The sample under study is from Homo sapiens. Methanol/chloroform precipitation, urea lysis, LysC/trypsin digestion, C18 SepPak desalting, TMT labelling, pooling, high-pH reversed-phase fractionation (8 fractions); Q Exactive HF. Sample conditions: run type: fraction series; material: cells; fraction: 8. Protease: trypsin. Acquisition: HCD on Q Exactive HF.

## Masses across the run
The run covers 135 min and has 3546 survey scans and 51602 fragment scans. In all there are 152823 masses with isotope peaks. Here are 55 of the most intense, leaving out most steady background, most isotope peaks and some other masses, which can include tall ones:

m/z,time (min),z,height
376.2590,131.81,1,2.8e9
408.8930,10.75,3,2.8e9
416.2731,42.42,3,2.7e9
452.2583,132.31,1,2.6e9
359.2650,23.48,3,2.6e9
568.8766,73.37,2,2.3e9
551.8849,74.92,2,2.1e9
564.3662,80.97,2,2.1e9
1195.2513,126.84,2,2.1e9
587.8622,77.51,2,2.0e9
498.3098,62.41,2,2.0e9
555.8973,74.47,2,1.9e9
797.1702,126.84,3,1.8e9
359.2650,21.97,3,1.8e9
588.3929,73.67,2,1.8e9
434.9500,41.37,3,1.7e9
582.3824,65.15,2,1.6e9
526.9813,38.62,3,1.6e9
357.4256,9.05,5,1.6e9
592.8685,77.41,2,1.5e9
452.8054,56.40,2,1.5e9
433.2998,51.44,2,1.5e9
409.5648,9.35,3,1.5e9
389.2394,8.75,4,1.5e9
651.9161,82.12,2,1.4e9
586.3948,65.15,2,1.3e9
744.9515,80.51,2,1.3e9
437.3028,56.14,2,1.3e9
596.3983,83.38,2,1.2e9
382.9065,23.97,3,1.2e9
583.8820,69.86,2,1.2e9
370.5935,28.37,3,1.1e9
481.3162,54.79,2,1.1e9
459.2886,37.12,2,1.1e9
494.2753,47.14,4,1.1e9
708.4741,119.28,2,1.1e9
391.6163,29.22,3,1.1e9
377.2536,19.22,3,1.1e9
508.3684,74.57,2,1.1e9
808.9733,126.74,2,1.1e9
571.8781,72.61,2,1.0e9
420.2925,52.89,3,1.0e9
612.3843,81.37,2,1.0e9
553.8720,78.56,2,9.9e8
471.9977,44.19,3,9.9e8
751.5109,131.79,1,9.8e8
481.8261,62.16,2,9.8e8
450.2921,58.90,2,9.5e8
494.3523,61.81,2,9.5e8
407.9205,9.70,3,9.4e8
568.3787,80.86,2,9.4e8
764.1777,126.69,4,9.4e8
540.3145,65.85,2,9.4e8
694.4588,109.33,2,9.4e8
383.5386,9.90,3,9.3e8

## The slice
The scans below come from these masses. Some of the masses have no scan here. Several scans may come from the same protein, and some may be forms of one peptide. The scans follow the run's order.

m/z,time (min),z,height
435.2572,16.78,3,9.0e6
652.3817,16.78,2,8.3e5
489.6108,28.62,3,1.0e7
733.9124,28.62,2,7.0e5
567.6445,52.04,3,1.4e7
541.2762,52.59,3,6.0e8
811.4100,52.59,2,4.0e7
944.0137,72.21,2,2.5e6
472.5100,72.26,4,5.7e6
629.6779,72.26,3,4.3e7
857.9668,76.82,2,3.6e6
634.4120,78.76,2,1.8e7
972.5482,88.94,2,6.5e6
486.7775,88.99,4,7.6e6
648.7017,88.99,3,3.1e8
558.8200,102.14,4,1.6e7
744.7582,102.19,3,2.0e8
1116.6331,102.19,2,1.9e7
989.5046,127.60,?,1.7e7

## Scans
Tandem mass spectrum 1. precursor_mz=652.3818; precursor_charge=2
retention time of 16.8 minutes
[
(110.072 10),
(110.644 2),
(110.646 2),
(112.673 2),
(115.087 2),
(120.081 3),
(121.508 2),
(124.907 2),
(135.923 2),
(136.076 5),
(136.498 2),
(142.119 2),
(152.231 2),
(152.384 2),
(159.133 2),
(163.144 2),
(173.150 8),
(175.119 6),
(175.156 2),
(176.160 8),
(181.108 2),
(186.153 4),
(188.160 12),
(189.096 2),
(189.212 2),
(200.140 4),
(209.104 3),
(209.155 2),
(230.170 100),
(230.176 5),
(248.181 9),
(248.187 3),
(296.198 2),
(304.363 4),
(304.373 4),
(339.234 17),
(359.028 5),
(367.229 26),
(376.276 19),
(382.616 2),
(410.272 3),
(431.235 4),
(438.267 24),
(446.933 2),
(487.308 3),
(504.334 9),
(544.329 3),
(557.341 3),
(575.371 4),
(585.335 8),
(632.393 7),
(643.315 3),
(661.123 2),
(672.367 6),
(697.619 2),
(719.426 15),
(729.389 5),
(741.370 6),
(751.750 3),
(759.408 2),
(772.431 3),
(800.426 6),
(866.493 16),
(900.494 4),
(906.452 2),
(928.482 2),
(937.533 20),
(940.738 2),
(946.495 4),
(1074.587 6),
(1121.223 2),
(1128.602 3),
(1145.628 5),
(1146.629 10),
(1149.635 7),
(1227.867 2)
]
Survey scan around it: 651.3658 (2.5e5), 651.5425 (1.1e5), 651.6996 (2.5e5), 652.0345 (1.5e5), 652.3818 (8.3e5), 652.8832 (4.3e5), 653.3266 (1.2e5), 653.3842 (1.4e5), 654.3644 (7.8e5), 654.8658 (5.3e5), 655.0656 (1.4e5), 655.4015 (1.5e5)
ID: [+229.1629]-HAFSGAQK[+229.1629]
P(correct): 99%
Ions assigned: 110.072 -> H immonium; 120.081 -> F immonium; 230.170 -> intact tag; 339.234 -> a1; 367.229 -> b1; 376.276 -> y1; 410.272 -> a2; 438.267 -> b2; 487.308 -> y2-NH3; 504.334 -> y2; 557.341 -> a3; 575.371 -> y3; 585.335 -> b3; 632.393 -> y4; 672.367 -> b4; 719.426 -> y5; 729.389 -> b5; 772.431 -> a6; 800.426 -> b6; 866.493 -> y6; 900.494 -> a7; 928.482 -> b7; 937.533 -> y7

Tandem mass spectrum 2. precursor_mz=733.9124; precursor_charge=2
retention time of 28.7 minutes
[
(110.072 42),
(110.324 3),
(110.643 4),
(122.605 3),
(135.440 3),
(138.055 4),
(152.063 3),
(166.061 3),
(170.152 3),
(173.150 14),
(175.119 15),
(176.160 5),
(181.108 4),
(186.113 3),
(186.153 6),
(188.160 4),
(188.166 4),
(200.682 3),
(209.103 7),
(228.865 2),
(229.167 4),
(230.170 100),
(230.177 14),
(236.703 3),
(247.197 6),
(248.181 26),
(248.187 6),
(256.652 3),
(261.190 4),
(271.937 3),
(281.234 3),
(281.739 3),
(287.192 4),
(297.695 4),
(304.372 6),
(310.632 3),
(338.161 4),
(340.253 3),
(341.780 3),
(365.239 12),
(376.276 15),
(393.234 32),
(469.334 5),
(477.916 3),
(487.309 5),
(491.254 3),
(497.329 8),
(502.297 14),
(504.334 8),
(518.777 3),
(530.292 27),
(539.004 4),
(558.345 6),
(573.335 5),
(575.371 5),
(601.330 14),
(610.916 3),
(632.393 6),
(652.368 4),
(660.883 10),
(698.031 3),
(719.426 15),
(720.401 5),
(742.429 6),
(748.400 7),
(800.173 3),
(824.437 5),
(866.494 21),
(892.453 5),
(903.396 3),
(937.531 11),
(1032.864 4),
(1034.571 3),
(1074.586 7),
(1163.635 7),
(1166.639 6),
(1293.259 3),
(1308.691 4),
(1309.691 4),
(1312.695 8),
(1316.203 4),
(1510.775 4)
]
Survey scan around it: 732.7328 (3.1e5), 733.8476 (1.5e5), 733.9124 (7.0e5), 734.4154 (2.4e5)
Against scan 1, the neutral mass is about 163.06 Da heavier. Recurring here: scan 1's y1, y2, y3, y4, y5, y6 and y7. Shifted by that mass: scan 1's b1 to 530.292 (b2 here), b2 to 601.330 (b3 here), b3 to 748.400 (b4 here), b5 to 892.453 (b6 here).
ID: [+229.1629]-YHAFSGAQK[+229.1629]
P(correct): 99%
Ions assigned: 110.072 -> H immonium; 230.170 -> intact tag; 365.239 -> a1; 376.276 -> y1; 393.234 -> b1; 487.309 -> y2-NH3; 502.297 -> a2; 504.334 -> y2; 530.292 -> b2; 558.345 -> y3-NH3; 573.335 -> a3; 575.371 -> y3; 601.330 -> b3; 632.393 -> y4; 719.426 -> y5; 720.401 -> a4; 748.400 -> b4; 866.494 -> y6; 892.453 -> b6; 937.531 -> y7; 1074.586 -> y8

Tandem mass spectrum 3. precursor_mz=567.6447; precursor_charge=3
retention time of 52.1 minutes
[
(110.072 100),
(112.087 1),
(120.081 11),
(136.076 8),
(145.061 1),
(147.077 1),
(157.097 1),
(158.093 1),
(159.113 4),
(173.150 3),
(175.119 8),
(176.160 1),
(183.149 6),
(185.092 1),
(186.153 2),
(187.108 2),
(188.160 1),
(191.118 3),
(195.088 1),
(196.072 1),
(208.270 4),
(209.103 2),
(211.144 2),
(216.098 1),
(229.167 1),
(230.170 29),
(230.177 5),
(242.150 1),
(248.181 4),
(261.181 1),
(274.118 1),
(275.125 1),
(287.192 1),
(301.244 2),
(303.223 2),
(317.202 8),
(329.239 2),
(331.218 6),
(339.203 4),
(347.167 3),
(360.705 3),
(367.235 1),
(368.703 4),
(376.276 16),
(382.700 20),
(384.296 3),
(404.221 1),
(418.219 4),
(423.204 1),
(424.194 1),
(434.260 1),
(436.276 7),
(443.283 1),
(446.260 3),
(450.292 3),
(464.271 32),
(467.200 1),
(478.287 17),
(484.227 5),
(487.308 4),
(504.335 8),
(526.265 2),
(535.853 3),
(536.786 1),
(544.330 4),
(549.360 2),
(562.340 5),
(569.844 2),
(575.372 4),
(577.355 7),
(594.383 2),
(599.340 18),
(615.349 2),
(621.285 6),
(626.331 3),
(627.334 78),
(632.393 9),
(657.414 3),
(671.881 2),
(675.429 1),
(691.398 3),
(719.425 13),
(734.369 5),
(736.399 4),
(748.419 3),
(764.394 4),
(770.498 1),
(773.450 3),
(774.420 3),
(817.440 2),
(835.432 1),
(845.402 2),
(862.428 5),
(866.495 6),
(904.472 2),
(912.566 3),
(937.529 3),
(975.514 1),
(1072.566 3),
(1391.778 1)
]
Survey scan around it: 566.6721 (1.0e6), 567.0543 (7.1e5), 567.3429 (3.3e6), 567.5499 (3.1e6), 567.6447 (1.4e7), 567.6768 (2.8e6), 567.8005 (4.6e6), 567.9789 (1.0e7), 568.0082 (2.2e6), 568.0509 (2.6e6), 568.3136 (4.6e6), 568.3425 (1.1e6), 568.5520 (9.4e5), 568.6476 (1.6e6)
Compared with scan 2, the neutral mass is about 234.10 Da heavier. Recurring here: scan 2's y1, y2, y3, y4, y5, y6 and y7. Shifted by that mass: that scan's b1 to 627.334 (b3 here), b2 to 764.394 (b4 here), b3 to 835.432 (b5 here).
ID: [+229.1629]-SFYHAFSGAQK[+229.1629]
P(correct): 99%
Ions assigned: 110.072 -> H immonium; 120.081 -> F immonium; 136.076 -> Y immonium; 145.061 -> int(SG); 209.103 -> int(HA); 216.098 -> int(SGA); 230.170 -> intact tag; 317.202 -> b1; 376.276 -> y1; 382.700 -> b4++; 418.219 -> b5++; 436.276 -> a2; 446.260 -> b2-H2O; 464.271 -> b2; 487.308 -> y2-NH3; 504.335 -> y2; 526.265 -> b7-H2O++; 575.372 -> y3; 599.340 -> a3; 627.334 -> b3; 632.393 -> y4; 719.425 -> y5; 736.399 -> a4; 764.394 -> b4; 835.432 -> b5; 866.495 -> y6; 937.529 -> y7

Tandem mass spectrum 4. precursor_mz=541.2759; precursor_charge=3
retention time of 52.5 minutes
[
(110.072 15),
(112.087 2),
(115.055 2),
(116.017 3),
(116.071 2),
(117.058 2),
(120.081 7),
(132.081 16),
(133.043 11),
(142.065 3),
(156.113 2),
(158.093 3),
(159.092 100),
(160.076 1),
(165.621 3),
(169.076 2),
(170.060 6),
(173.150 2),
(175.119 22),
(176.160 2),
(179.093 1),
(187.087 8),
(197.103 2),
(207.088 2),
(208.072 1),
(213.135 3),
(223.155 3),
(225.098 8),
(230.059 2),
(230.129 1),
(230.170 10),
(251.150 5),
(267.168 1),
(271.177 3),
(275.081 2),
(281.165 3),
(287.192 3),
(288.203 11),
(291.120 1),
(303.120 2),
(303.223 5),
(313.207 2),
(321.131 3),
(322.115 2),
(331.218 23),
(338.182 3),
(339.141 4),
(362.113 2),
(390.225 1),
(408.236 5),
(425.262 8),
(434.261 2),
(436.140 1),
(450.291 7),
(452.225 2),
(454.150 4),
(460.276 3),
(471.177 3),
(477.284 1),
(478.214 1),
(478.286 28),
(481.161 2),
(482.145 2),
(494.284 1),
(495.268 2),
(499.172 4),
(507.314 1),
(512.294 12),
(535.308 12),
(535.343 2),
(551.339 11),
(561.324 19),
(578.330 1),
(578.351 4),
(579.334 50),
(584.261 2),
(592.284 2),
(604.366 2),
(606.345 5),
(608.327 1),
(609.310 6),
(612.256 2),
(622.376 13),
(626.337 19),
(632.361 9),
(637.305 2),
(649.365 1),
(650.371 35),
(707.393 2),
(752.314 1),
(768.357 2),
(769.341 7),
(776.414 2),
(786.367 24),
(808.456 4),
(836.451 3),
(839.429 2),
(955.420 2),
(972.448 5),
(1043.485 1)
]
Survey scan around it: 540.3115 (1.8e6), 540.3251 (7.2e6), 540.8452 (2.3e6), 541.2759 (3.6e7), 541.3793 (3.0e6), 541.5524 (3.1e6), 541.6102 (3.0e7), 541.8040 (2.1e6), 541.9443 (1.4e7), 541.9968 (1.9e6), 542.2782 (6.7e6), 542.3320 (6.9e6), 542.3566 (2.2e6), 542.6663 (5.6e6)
ID: [+229.1629]-TFTAWC[+57.0215]NSHLR
P(correct): 99%
Ions assigned: 110.072 -> H immonium; 112.087 -> R-NH3 immonium; 120.081 -> F immonium; 133.043 -> C(cam) immonium; 158.093 -> y1-NH3; 159.092 -> W immonium; 175.119 -> y1; 197.103 -> int(SH-CO); 207.088 -> int(SH-H2O); 213.135 -> y3++; 223.155 -> int(HL-CO); 225.098 -> int(SH); 230.170 -> intact tag; 251.150 -> int(HL); 271.177 -> y2-NH3; 275.081 -> int(C[+57.0215]N); 288.203 -> y2; 303.223 -> a1; 321.131 -> int(NSH-H2O); 331.218 -> b1; 338.182 -> int(SHL); 339.141 -> int(NSH); 362.113 -> int(C[+57.0215]NS); 408.236 -> y3-NH3; 425.262 -> y3; 450.291 -> a2; 452.225 -> int(NSHL); 460.276 -> b2-H2O; 478.214 -> y7-NH3++; 478.286 -> b2; 494.284 -> y4-H2O; 495.268 -> y4-NH3; 499.172 -> int(C[+57.0215]NSH); 512.294 -> y4; 551.339 -> a3; 561.324 -> b3-H2O; 579.334 -> b3; 608.327 -> y5-H2O; 609.310 -> y5-NH3; 622.376 -> a4; 626.337 -> y5; 632.361 -> b4-H2O; 637.305 -> y10-H2O++; 650.371 -> b4; 768.357 -> y6-H2O; 769.341 -> y6-NH3; 786.367 -> y6; 808.456 -> a5; 836.451 -> b5; 955.420 -> y7-NH3; 972.448 -> y7; 1043.485 -> y8

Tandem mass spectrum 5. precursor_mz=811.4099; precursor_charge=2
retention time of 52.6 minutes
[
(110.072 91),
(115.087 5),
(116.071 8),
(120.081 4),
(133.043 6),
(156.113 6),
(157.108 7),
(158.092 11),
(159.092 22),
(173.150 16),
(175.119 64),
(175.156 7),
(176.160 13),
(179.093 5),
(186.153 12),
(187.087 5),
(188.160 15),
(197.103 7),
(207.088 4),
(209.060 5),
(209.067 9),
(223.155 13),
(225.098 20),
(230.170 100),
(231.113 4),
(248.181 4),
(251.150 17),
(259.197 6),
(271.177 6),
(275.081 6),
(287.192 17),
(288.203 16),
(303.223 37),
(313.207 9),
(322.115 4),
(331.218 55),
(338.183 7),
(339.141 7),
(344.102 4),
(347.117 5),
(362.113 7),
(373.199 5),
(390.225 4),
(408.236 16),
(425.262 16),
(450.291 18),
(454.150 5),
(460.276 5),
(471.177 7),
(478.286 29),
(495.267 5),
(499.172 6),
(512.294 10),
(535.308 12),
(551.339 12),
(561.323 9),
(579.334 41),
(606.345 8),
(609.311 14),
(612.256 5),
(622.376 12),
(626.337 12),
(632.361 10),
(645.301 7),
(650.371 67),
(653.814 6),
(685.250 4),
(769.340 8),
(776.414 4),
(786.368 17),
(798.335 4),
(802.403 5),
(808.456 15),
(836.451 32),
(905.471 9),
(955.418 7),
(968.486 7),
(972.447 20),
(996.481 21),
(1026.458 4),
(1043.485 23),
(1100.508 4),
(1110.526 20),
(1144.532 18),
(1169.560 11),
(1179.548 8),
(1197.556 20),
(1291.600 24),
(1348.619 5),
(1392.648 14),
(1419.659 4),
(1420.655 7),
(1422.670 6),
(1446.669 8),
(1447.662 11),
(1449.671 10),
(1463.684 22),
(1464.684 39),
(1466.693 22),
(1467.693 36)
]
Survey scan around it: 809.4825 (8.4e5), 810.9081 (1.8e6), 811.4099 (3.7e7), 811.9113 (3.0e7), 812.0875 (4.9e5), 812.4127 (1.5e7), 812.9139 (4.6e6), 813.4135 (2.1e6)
The same neutral mass as scan 4, in a different charge state and at about the same time. Shared peaks include that scan's y1, y2, y3, y4, y5, y6, y7 and y8.
ID: [+229.1629]-TFTAWC[+57.0215]NSHLR
P(correct): 99%
Ions assigned: 110.072 -> H immonium; 120.081 -> F immonium; 133.043 -> C(cam) immonium; 157.108 -> y1-H2O; 158.092 -> y1-NH3; 159.092 -> W immonium; 175.119 -> y1; 197.103 -> int(SH-CO); 207.088 -> int(SH-H2O); 223.155 -> int(HL-CO); 225.098 -> int(SH); 230.170 -> intact tag; 251.150 -> int(HL); 271.177 -> y2-NH3; 275.081 -> int(C[+57.0215]N); 288.203 -> y2; 303.223 -> a1; 331.218 -> b1; 338.183 -> int(SHL); 339.141 -> int(NSH); 344.102 -> int(C[+57.0215]NS-H2O); 347.117 -> int(WC[+57.0215]); 362.113 -> int(C[+57.0215]NS); 408.236 -> y3-NH3; 425.262 -> y3; 450.291 -> a2; 460.276 -> b2-H2O; 478.286 -> b2; 495.267 -> y4-NH3; 499.172 -> int(C[+57.0215]NSH); 512.294 -> y4; 551.339 -> a3; 561.323 -> b3-H2O; 579.334 -> b3; 609.311 -> y5-NH3; 622.376 -> a4; 626.337 -> y5; 632.361 -> b4-H2O; 650.371 -> b4; 769.340 -> y6-NH3; 786.368 -> y6; 802.403 -> parent-H2O++; 808.456 -> a5; 836.451 -> b5; 955.418 -> y7-NH3; 968.486 -> a6; 972.447 -> y7; 996.481 -> b6; 1026.458 -> y8-NH3; 1043.485 -> y8; 1110.526 -> b7; 1144.532 -> y9; 1169.560 -> a8; 1179.548 -> b8-H2O; 1197.556 -> b8; 1291.600 -> y10

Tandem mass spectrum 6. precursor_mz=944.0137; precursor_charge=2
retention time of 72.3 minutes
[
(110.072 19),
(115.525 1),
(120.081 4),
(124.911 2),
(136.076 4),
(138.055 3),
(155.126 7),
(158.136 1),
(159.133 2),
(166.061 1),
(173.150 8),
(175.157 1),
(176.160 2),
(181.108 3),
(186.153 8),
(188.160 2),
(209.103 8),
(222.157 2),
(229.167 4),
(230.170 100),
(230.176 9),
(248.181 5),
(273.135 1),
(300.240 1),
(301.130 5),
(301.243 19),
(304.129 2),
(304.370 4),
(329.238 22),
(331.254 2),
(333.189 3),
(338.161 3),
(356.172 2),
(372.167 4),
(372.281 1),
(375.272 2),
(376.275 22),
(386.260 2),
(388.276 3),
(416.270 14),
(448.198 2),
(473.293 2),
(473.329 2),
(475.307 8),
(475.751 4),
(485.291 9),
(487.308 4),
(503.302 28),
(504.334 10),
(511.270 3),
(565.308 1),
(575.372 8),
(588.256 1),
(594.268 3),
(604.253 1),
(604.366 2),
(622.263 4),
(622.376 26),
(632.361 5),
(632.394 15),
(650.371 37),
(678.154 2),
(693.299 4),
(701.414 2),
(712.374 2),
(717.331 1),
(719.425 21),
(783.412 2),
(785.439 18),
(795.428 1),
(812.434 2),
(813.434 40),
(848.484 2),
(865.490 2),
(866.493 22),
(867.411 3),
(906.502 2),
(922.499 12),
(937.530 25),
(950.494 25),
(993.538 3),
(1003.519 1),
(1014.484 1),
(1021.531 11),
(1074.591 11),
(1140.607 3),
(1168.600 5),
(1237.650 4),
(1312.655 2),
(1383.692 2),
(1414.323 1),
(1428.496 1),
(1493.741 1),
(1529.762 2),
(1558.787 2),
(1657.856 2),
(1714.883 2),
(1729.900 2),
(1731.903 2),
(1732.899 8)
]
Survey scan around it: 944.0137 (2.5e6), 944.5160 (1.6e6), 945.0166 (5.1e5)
Compared with scan 3, the neutral mass is about 186.10 Da heavier. The peaks in common include that scan's y1, y2, y3, y4, y5, y6 and y7. Moved by the same mass, divided by the ion's charge: scan 3's b1 to 503.302 (b3 here), b2 to 650.371 (b4 here), b3 to 813.434 (b5 here), b4 to 950.494 (b6 here), b4++ to 475.751 (b6++ here).
ID: [+229.1629]-VSSFYHAFSGAQK[+229.1629]
P(correct): 99%
Ions assigned: 110.072 -> H immonium; 120.081 -> F immonium; 136.076 -> Y immonium; 181.108 -> int(HA-CO); 209.103 -> int(HA); 230.170 -> intact tag; 273.135 -> int(YH-CO); 301.130 -> int(YH); 301.243 -> a1; 329.238 -> b1; 356.172 -> int(HAF); 372.167 -> int(YHA); 376.275 -> y1; 388.276 -> a2; 416.270 -> b2; 448.198 -> int(FYH); 475.307 -> a3; 475.751 -> b6++; 485.291 -> b3-H2O; 487.308 -> y2-NH3; 503.302 -> b3; 504.334 -> y2; 511.270 -> b7++; 575.372 -> y3; 622.376 -> a4; 632.361 -> b4-H2O; 632.394 -> y4; 650.371 -> b4; 701.414 -> y5-H2O; 719.425 -> y5; 785.439 -> a5; 795.428 -> b5-H2O; 813.434 -> b5; 848.484 -> y6-H2O; 866.493 -> y6; 922.499 -> a6; 937.530 -> y7; 950.494 -> b6; 993.538 -> a7; 1003.519 -> b7-H2O; 1021.531 -> b7; 1074.591 -> y8; 1140.607 -> a8; 1168.600 -> b8; 1237.650 -> y9; 1312.655 -> b10; 1383.692 -> b11; 1493.741 -> b12-H2O; 1558.787 -> y12

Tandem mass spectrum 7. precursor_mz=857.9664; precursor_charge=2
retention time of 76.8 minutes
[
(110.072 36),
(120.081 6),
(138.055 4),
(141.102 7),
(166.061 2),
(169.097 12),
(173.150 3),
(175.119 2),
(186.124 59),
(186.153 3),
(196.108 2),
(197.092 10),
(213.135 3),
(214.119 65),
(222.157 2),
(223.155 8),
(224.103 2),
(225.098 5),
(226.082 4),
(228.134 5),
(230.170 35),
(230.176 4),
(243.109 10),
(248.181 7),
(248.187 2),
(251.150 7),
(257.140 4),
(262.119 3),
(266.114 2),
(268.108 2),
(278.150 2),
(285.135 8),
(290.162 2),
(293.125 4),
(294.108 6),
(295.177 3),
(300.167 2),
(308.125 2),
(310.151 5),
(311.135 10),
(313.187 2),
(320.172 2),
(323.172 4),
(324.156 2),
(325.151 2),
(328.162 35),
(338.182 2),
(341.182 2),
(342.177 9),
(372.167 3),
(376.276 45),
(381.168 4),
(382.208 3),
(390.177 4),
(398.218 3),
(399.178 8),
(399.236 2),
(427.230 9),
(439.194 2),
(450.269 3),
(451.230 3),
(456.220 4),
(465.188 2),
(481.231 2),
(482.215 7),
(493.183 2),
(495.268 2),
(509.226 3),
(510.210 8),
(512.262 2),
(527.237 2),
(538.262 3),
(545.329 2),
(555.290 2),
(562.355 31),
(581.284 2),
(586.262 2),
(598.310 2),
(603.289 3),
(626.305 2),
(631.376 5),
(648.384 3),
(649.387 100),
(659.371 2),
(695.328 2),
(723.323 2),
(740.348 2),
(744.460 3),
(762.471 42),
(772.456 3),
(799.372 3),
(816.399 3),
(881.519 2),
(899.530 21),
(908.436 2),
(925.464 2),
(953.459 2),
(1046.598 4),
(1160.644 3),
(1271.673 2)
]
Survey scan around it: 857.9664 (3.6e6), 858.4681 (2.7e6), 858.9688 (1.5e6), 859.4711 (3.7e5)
ID: NVNVQNFHISWK[+229.1629]
P(correct): 99%
Ions assigned: 110.072 -> H immonium; 120.081 -> F immonium; 186.124 -> a2; 196.108 -> b2-H2O; 197.092 -> b2-NH3; 214.119 -> b2; 223.155 -> int(HI-CO); 228.134 -> int(VQ); 230.170 -> intact tag; 243.109 -> int(QN); 251.150 -> int(HI); 257.140 -> int(FH-CO); 262.119 -> int(NF); 285.135 -> int(FH); 300.167 -> a3; 310.151 -> b3-H2O; 311.135 -> b3-NH3; 313.187 -> int(VNV); 320.172 -> int(HIS-H2O); 328.162 -> b3; 338.182 -> int(HIS); 342.177 -> int(NVQ); 376.276 -> y1; 390.177 -> int(QNF); 398.218 -> int(FHI); 399.178 -> int(NFH); 399.236 -> a4; 427.230 -> b4; 456.220 -> int(NVQN); 512.262 -> int(NFHI); 527.237 -> int(QNFH); 538.262 -> b5-NH3; 545.329 -> y2-NH3; 555.290 -> b5; 562.355 -> y2; 631.376 -> y3-H2O; 649.387 -> y3; 744.460 -> y4-H2O; 762.471 -> y4; 799.372 -> b7-NH3; 816.399 -> b7; 881.519 -> y5-H2O; 899.530 -> y5; 925.464 -> a8; 953.459 -> b8; 1046.598 -> y6; 1160.644 -> y7; 1271.673 -> y8-NH3

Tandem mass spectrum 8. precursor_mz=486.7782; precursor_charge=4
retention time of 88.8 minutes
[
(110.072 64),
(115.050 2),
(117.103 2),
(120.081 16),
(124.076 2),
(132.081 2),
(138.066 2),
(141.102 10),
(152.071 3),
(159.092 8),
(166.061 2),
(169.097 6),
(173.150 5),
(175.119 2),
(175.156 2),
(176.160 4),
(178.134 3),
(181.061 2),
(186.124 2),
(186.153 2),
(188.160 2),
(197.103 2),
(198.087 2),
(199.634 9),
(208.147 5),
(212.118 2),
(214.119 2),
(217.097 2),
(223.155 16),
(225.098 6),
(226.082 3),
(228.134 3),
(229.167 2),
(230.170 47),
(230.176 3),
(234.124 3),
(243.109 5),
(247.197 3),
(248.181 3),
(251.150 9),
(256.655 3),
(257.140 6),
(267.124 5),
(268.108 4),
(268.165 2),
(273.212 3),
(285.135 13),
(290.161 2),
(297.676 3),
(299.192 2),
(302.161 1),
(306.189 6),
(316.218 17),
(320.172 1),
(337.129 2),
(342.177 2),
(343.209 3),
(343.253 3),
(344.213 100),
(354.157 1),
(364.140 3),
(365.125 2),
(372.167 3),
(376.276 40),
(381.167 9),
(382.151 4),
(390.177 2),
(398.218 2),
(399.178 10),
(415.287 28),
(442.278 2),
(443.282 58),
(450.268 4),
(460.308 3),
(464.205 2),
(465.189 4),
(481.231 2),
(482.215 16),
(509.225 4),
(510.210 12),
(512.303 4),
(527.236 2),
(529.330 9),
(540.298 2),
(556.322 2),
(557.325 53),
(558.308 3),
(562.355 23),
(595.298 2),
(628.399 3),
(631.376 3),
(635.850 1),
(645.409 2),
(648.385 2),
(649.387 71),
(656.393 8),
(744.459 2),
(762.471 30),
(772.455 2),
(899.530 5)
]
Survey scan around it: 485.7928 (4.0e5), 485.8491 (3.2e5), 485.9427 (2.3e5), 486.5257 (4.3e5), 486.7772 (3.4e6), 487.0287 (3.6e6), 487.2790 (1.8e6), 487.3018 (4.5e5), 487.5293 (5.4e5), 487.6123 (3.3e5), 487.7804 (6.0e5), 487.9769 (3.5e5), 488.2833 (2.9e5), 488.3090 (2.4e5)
Against scan 7, the neutral mass is about 229.17 Da heavier. Recurring here: that scan's y1, y2, y3, y4 and y5. Moved by the same mass: scan 7's b2 to 443.282, b3 to 557.325, b4 to 656.393.
ID: [+229.1629]-NVNVQNFHISWK[+229.1629]
P(correct): 99%
Ions assigned: 110.072 -> H immonium; 120.081 -> F immonium; 159.092 -> W immonium; 186.124 -> int(VN-CO); 214.119 -> int(VN); 223.155 -> int(HI-CO); 228.134 -> int(VQ); 230.170 -> intact tag; 243.109 -> int(QN); 251.150 -> int(HI); 257.140 -> int(FH-CO); 285.135 -> int(FH); 316.218 -> a1; 342.177 -> int(NVQ); 344.213 -> b1; 376.276 -> y1; 390.177 -> int(QNF); 398.218 -> int(FHI); 399.178 -> int(NFH); 415.287 -> a2; 443.282 -> b2; 450.268 -> y5++; 527.236 -> int(QNFH); 529.330 -> a3; 540.298 -> b3-NH3; 557.325 -> b3; 562.355 -> y2; 628.399 -> a4; 631.376 -> y3-H2O; 635.850 -> y8-H2O++; 649.387 -> y3; 656.393 -> b4; 744.459 -> y4-H2O; 762.471 -> y4; 899.530 -> y5

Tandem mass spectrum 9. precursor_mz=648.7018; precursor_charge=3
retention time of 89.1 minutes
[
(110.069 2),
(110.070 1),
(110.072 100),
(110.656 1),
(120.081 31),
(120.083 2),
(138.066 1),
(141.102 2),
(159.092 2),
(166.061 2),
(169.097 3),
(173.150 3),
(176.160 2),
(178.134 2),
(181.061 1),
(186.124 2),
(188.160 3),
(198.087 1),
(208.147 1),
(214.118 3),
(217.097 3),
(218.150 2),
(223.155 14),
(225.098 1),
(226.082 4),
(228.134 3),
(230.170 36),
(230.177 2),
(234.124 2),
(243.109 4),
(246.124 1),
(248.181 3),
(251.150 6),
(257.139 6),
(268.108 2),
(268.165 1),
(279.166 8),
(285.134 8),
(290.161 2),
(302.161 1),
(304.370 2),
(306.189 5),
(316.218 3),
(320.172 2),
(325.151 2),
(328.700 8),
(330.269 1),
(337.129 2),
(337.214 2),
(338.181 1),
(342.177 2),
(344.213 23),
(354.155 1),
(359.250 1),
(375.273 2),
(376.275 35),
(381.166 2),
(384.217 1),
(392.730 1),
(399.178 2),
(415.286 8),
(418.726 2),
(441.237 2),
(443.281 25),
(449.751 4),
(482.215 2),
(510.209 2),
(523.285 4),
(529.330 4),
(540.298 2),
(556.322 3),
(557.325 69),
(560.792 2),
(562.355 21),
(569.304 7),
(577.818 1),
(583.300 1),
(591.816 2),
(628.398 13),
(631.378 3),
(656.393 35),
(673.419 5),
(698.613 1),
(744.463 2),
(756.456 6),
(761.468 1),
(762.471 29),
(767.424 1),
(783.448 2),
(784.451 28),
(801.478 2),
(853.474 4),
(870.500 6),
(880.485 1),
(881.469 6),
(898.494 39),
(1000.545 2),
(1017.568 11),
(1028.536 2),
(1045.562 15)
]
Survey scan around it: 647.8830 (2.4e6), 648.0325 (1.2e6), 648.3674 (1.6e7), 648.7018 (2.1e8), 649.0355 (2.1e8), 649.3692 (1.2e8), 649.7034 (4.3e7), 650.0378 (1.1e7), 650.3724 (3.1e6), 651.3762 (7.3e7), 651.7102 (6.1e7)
The same neutral mass as scan 8, at another charge and at about the same time. The peaks in common include scan 8's b1, b2, b3, b4, y1, y2 and y4.
ID: [+229.1629]-NVNVQNFHISWK[+229.1629]
P(correct): 99%
Ions assigned: 110.072 -> H immonium; 120.081 -> F immonium; 159.092 -> W immonium; 186.124 -> int(VN-CO); 214.118 -> int(VN); 223.155 -> int(HI-CO); 228.134 -> int(VQ); 230.170 -> intact tag; 243.109 -> int(QN); 251.150 -> int(HI); 257.139 -> int(FH-CO); 285.134 -> int(FH); 316.218 -> a1; 320.172 -> int(HIS-H2O); 338.181 -> int(HIS); 342.177 -> int(NVQ); 344.213 -> b1; 359.250 -> y1-NH3; 376.275 -> y1; 399.178 -> int(NFH); 415.286 -> a2; 443.281 -> b2; 529.330 -> a3; 540.298 -> b3-NH3; 557.325 -> b3; 562.355 -> y2; 583.300 -> b8-NH3++; 591.816 -> b8++; 628.398 -> a4; 631.378 -> y3-H2O; 656.393 -> b4; 744.463 -> y4-H2O; 756.456 -> a5; 762.471 -> y4; 767.424 -> b5-NH3; 784.451 -> b5; 870.500 -> a6; 880.485 -> b6-H2O; 881.469 -> b6-NH3; 898.494 -> b6; 1017.568 -> a7; 1028.536 -> b7-NH3; 1045.562 -> b7

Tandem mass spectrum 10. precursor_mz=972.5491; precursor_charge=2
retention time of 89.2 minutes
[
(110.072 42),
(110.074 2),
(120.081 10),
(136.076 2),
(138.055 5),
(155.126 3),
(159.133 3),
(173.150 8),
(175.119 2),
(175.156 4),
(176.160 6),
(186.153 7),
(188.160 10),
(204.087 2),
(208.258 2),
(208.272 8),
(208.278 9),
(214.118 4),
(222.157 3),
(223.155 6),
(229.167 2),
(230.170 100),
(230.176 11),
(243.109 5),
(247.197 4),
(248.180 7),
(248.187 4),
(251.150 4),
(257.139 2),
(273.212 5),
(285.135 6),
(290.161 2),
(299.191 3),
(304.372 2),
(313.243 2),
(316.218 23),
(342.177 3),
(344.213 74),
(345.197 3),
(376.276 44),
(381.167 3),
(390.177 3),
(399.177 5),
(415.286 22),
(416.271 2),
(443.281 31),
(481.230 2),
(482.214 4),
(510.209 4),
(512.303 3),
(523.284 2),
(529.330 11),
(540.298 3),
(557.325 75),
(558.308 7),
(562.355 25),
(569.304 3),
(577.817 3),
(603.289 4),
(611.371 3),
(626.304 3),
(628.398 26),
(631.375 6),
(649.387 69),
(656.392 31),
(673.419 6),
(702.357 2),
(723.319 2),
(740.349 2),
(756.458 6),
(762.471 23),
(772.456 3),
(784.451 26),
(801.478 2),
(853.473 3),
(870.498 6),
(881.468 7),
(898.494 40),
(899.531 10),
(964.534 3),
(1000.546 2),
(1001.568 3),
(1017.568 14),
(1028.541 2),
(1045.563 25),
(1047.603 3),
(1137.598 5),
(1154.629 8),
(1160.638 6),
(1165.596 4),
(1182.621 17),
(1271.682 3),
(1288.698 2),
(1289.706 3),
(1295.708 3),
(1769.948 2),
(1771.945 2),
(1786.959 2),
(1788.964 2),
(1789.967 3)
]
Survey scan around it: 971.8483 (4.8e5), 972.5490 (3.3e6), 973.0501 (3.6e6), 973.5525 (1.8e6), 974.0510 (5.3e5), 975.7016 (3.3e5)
Same neutral mass as scan 8, at another charge and at about the same time. Recurring here: that scan's b2, b3, b4, y1, y2, y3, y4 and y5.
ID: [+229.1629]-NVNVQNFHISWK[+229.1629]
P(correct): 99%
Ions assigned: 110.072 -> H immonium; 120.081 -> F immonium; 214.118 -> int(VN); 223.155 -> int(HI-CO); 230.170 -> intact tag; 243.109 -> int(QN); 251.150 -> int(HI); 257.139 -> int(FH-CO); 285.135 -> int(FH); 316.218 -> a1; 342.177 -> int(NVQ); 344.213 -> b1; 376.276 -> y1; 390.177 -> int(QNF); 399.177 -> int(NFH); 415.286 -> a2; 443.281 -> b2; 529.330 -> a3; 540.298 -> b3-NH3; 557.325 -> b3; 562.355 -> y2; 628.398 -> a4; 631.375 -> y3-H2O; 649.387 -> y3; 656.392 -> b4; 756.458 -> a5; 762.471 -> y4; 784.451 -> b5; 870.498 -> a6; 881.468 -> b6-NH3; 898.494 -> b6; 899.531 -> y5; 1017.568 -> a7; 1028.541 -> b7-NH3; 1045.563 -> b7; 1154.629 -> a8; 1160.638 -> y7; 1165.596 -> b8-NH3; 1182.621 -> b8; 1271.682 -> y8-NH3; 1288.698 -> y8; 1289.706 -> y8 iso1; 1295.708 -> b9

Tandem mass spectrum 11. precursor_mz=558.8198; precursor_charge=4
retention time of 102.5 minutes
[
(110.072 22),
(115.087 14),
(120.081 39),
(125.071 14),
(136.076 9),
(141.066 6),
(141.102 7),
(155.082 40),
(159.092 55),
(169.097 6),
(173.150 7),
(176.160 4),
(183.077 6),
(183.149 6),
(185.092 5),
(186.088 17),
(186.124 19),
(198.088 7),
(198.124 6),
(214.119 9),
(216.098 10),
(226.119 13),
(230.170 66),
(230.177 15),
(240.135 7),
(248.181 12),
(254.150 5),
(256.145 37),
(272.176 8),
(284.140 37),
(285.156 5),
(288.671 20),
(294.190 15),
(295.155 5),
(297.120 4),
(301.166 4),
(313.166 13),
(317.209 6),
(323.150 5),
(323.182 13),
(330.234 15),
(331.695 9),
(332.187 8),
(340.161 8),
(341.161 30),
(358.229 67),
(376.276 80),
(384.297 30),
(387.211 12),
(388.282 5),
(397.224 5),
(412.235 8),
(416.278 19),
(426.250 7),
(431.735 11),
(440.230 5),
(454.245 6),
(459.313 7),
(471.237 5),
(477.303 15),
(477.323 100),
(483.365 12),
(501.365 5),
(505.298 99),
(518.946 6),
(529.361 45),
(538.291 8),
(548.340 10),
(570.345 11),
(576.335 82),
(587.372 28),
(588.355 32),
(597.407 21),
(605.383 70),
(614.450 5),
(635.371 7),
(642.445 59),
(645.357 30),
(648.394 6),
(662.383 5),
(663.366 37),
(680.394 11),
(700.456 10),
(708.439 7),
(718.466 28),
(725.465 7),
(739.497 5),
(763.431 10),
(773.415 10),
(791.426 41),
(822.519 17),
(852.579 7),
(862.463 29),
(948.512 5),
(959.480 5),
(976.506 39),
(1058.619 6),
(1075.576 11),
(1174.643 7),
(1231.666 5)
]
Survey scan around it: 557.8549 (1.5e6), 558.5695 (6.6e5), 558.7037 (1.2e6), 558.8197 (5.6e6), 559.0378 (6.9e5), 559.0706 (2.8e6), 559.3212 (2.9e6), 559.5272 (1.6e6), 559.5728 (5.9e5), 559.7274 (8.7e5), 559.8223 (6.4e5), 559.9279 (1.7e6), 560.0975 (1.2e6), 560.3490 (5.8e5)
ID: [+229.1629]-QFASQANVVGPWIQTK[+229.1629]
P(correct): 99%
Ions assigned: 120.081 -> F immonium; 155.082 -> int(GP); 159.092 -> W immonium; 186.088 -> int(AN); 186.124 -> int(NV-CO); 198.088 -> int(SQ-H2O); 214.119 -> int(NV); 216.098 -> int(SQ); 230.170 -> intact tag; 254.150 -> int(VGP); 256.145 -> int(PW-CO); 284.140 -> int(PW); 285.156 -> int(ANV); 294.190 -> y3-H2O++; 330.234 -> a1; 341.161 -> int(GPW); 358.229 -> b1; 376.276 -> y1; 397.224 -> int(PWI); 440.230 -> int(VGPW); 454.245 -> int(GPWI); 459.313 -> y2-H2O; 477.303 -> a2; 477.323 -> y2; 505.298 -> b2; 548.340 -> a3; 570.345 -> y8-H2O++; 576.335 -> b3; 587.372 -> y3-H2O; 588.355 -> y3-NH3; 605.383 -> y3; 635.371 -> a4; 645.357 -> b4-H2O; 663.366 -> b4; 700.456 -> y4-H2O; 718.466 -> y4; 763.431 -> a5; 773.415 -> b5-H2O; 791.426 -> b5; 862.463 -> b6; 948.512 -> a7; 959.480 -> b7-NH3; 976.506 -> b7; 1058.619 -> y7; 1075.576 -> b8; 1174.643 -> b9; 1231.666 -> b10

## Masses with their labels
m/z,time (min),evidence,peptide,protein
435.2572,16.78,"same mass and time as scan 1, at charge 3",[+229.1629]-HAFSGAQK[+229.1629],ACTN4 (or a close relative)
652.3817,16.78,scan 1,[+229.1629]-HAFSGAQK[+229.1629],ACTN4 (or a close relative)
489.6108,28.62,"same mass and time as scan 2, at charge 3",[+229.1629]-YHAFSGAQK[+229.1629],ACTN4 (or a close relative)
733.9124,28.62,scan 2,[+229.1629]-YHAFSGAQK[+229.1629],ACTN4 (or a close relative)
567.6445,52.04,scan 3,[+229.1629]-SFYHAFSGAQK[+229.1629],ACTN4 (or a close relative)
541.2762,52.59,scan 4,[+229.1629]-TFTAWC[+57.0215]NSHLR,ACTN4 (or a close relative)
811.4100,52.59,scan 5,[+229.1629]-TFTAWC[+57.0215]NSHLR,ACTN4 (or a close relative)
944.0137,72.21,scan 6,[+229.1629]-VSSFYHAFSGAQK[+229.1629],ACTN4 (or a close relative)
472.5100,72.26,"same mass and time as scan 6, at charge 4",[+229.1629]-VSSFYHAFSGAQK[+229.1629],ACTN4 (or a close relative)
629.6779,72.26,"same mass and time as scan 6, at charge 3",[+229.1629]-VSSFYHAFSGAQK[+229.1629],ACTN4 (or a close relative)
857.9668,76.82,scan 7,NVNVQNFHISWK[+229.1629],ACTN4
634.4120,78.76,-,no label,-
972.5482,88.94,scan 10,[+229.1629]-NVNVQNFHISWK[+229.1629],ACTN4
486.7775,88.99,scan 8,[+229.1629]-NVNVQNFHISWK[+229.1629],ACTN4
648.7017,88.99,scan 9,[+229.1629]-NVNVQNFHISWK[+229.1629],ACTN4
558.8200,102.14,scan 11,[+229.1629]-QFASQANVVGPWIQTK[+229.1629],ACTN4
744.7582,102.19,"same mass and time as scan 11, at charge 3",[+229.1629]-QFASQANVVGPWIQTK[+229.1629],ACTN4
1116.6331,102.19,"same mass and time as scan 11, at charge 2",[+229.1629]-QFASQANVVGPWIQTK[+229.1629],ACTN4
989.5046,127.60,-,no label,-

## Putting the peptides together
- Scans 1, 2, 3, 4, 5, 6, 7, 8, 9, 10 and 11: 7 peptides of Alpha-actinin-4 (ACTN4, O43707). These scans cover residues 55-65, 182-193, 261-273 and 653-668 of its 911 residues. 5 of the peptides could also come from a close relative.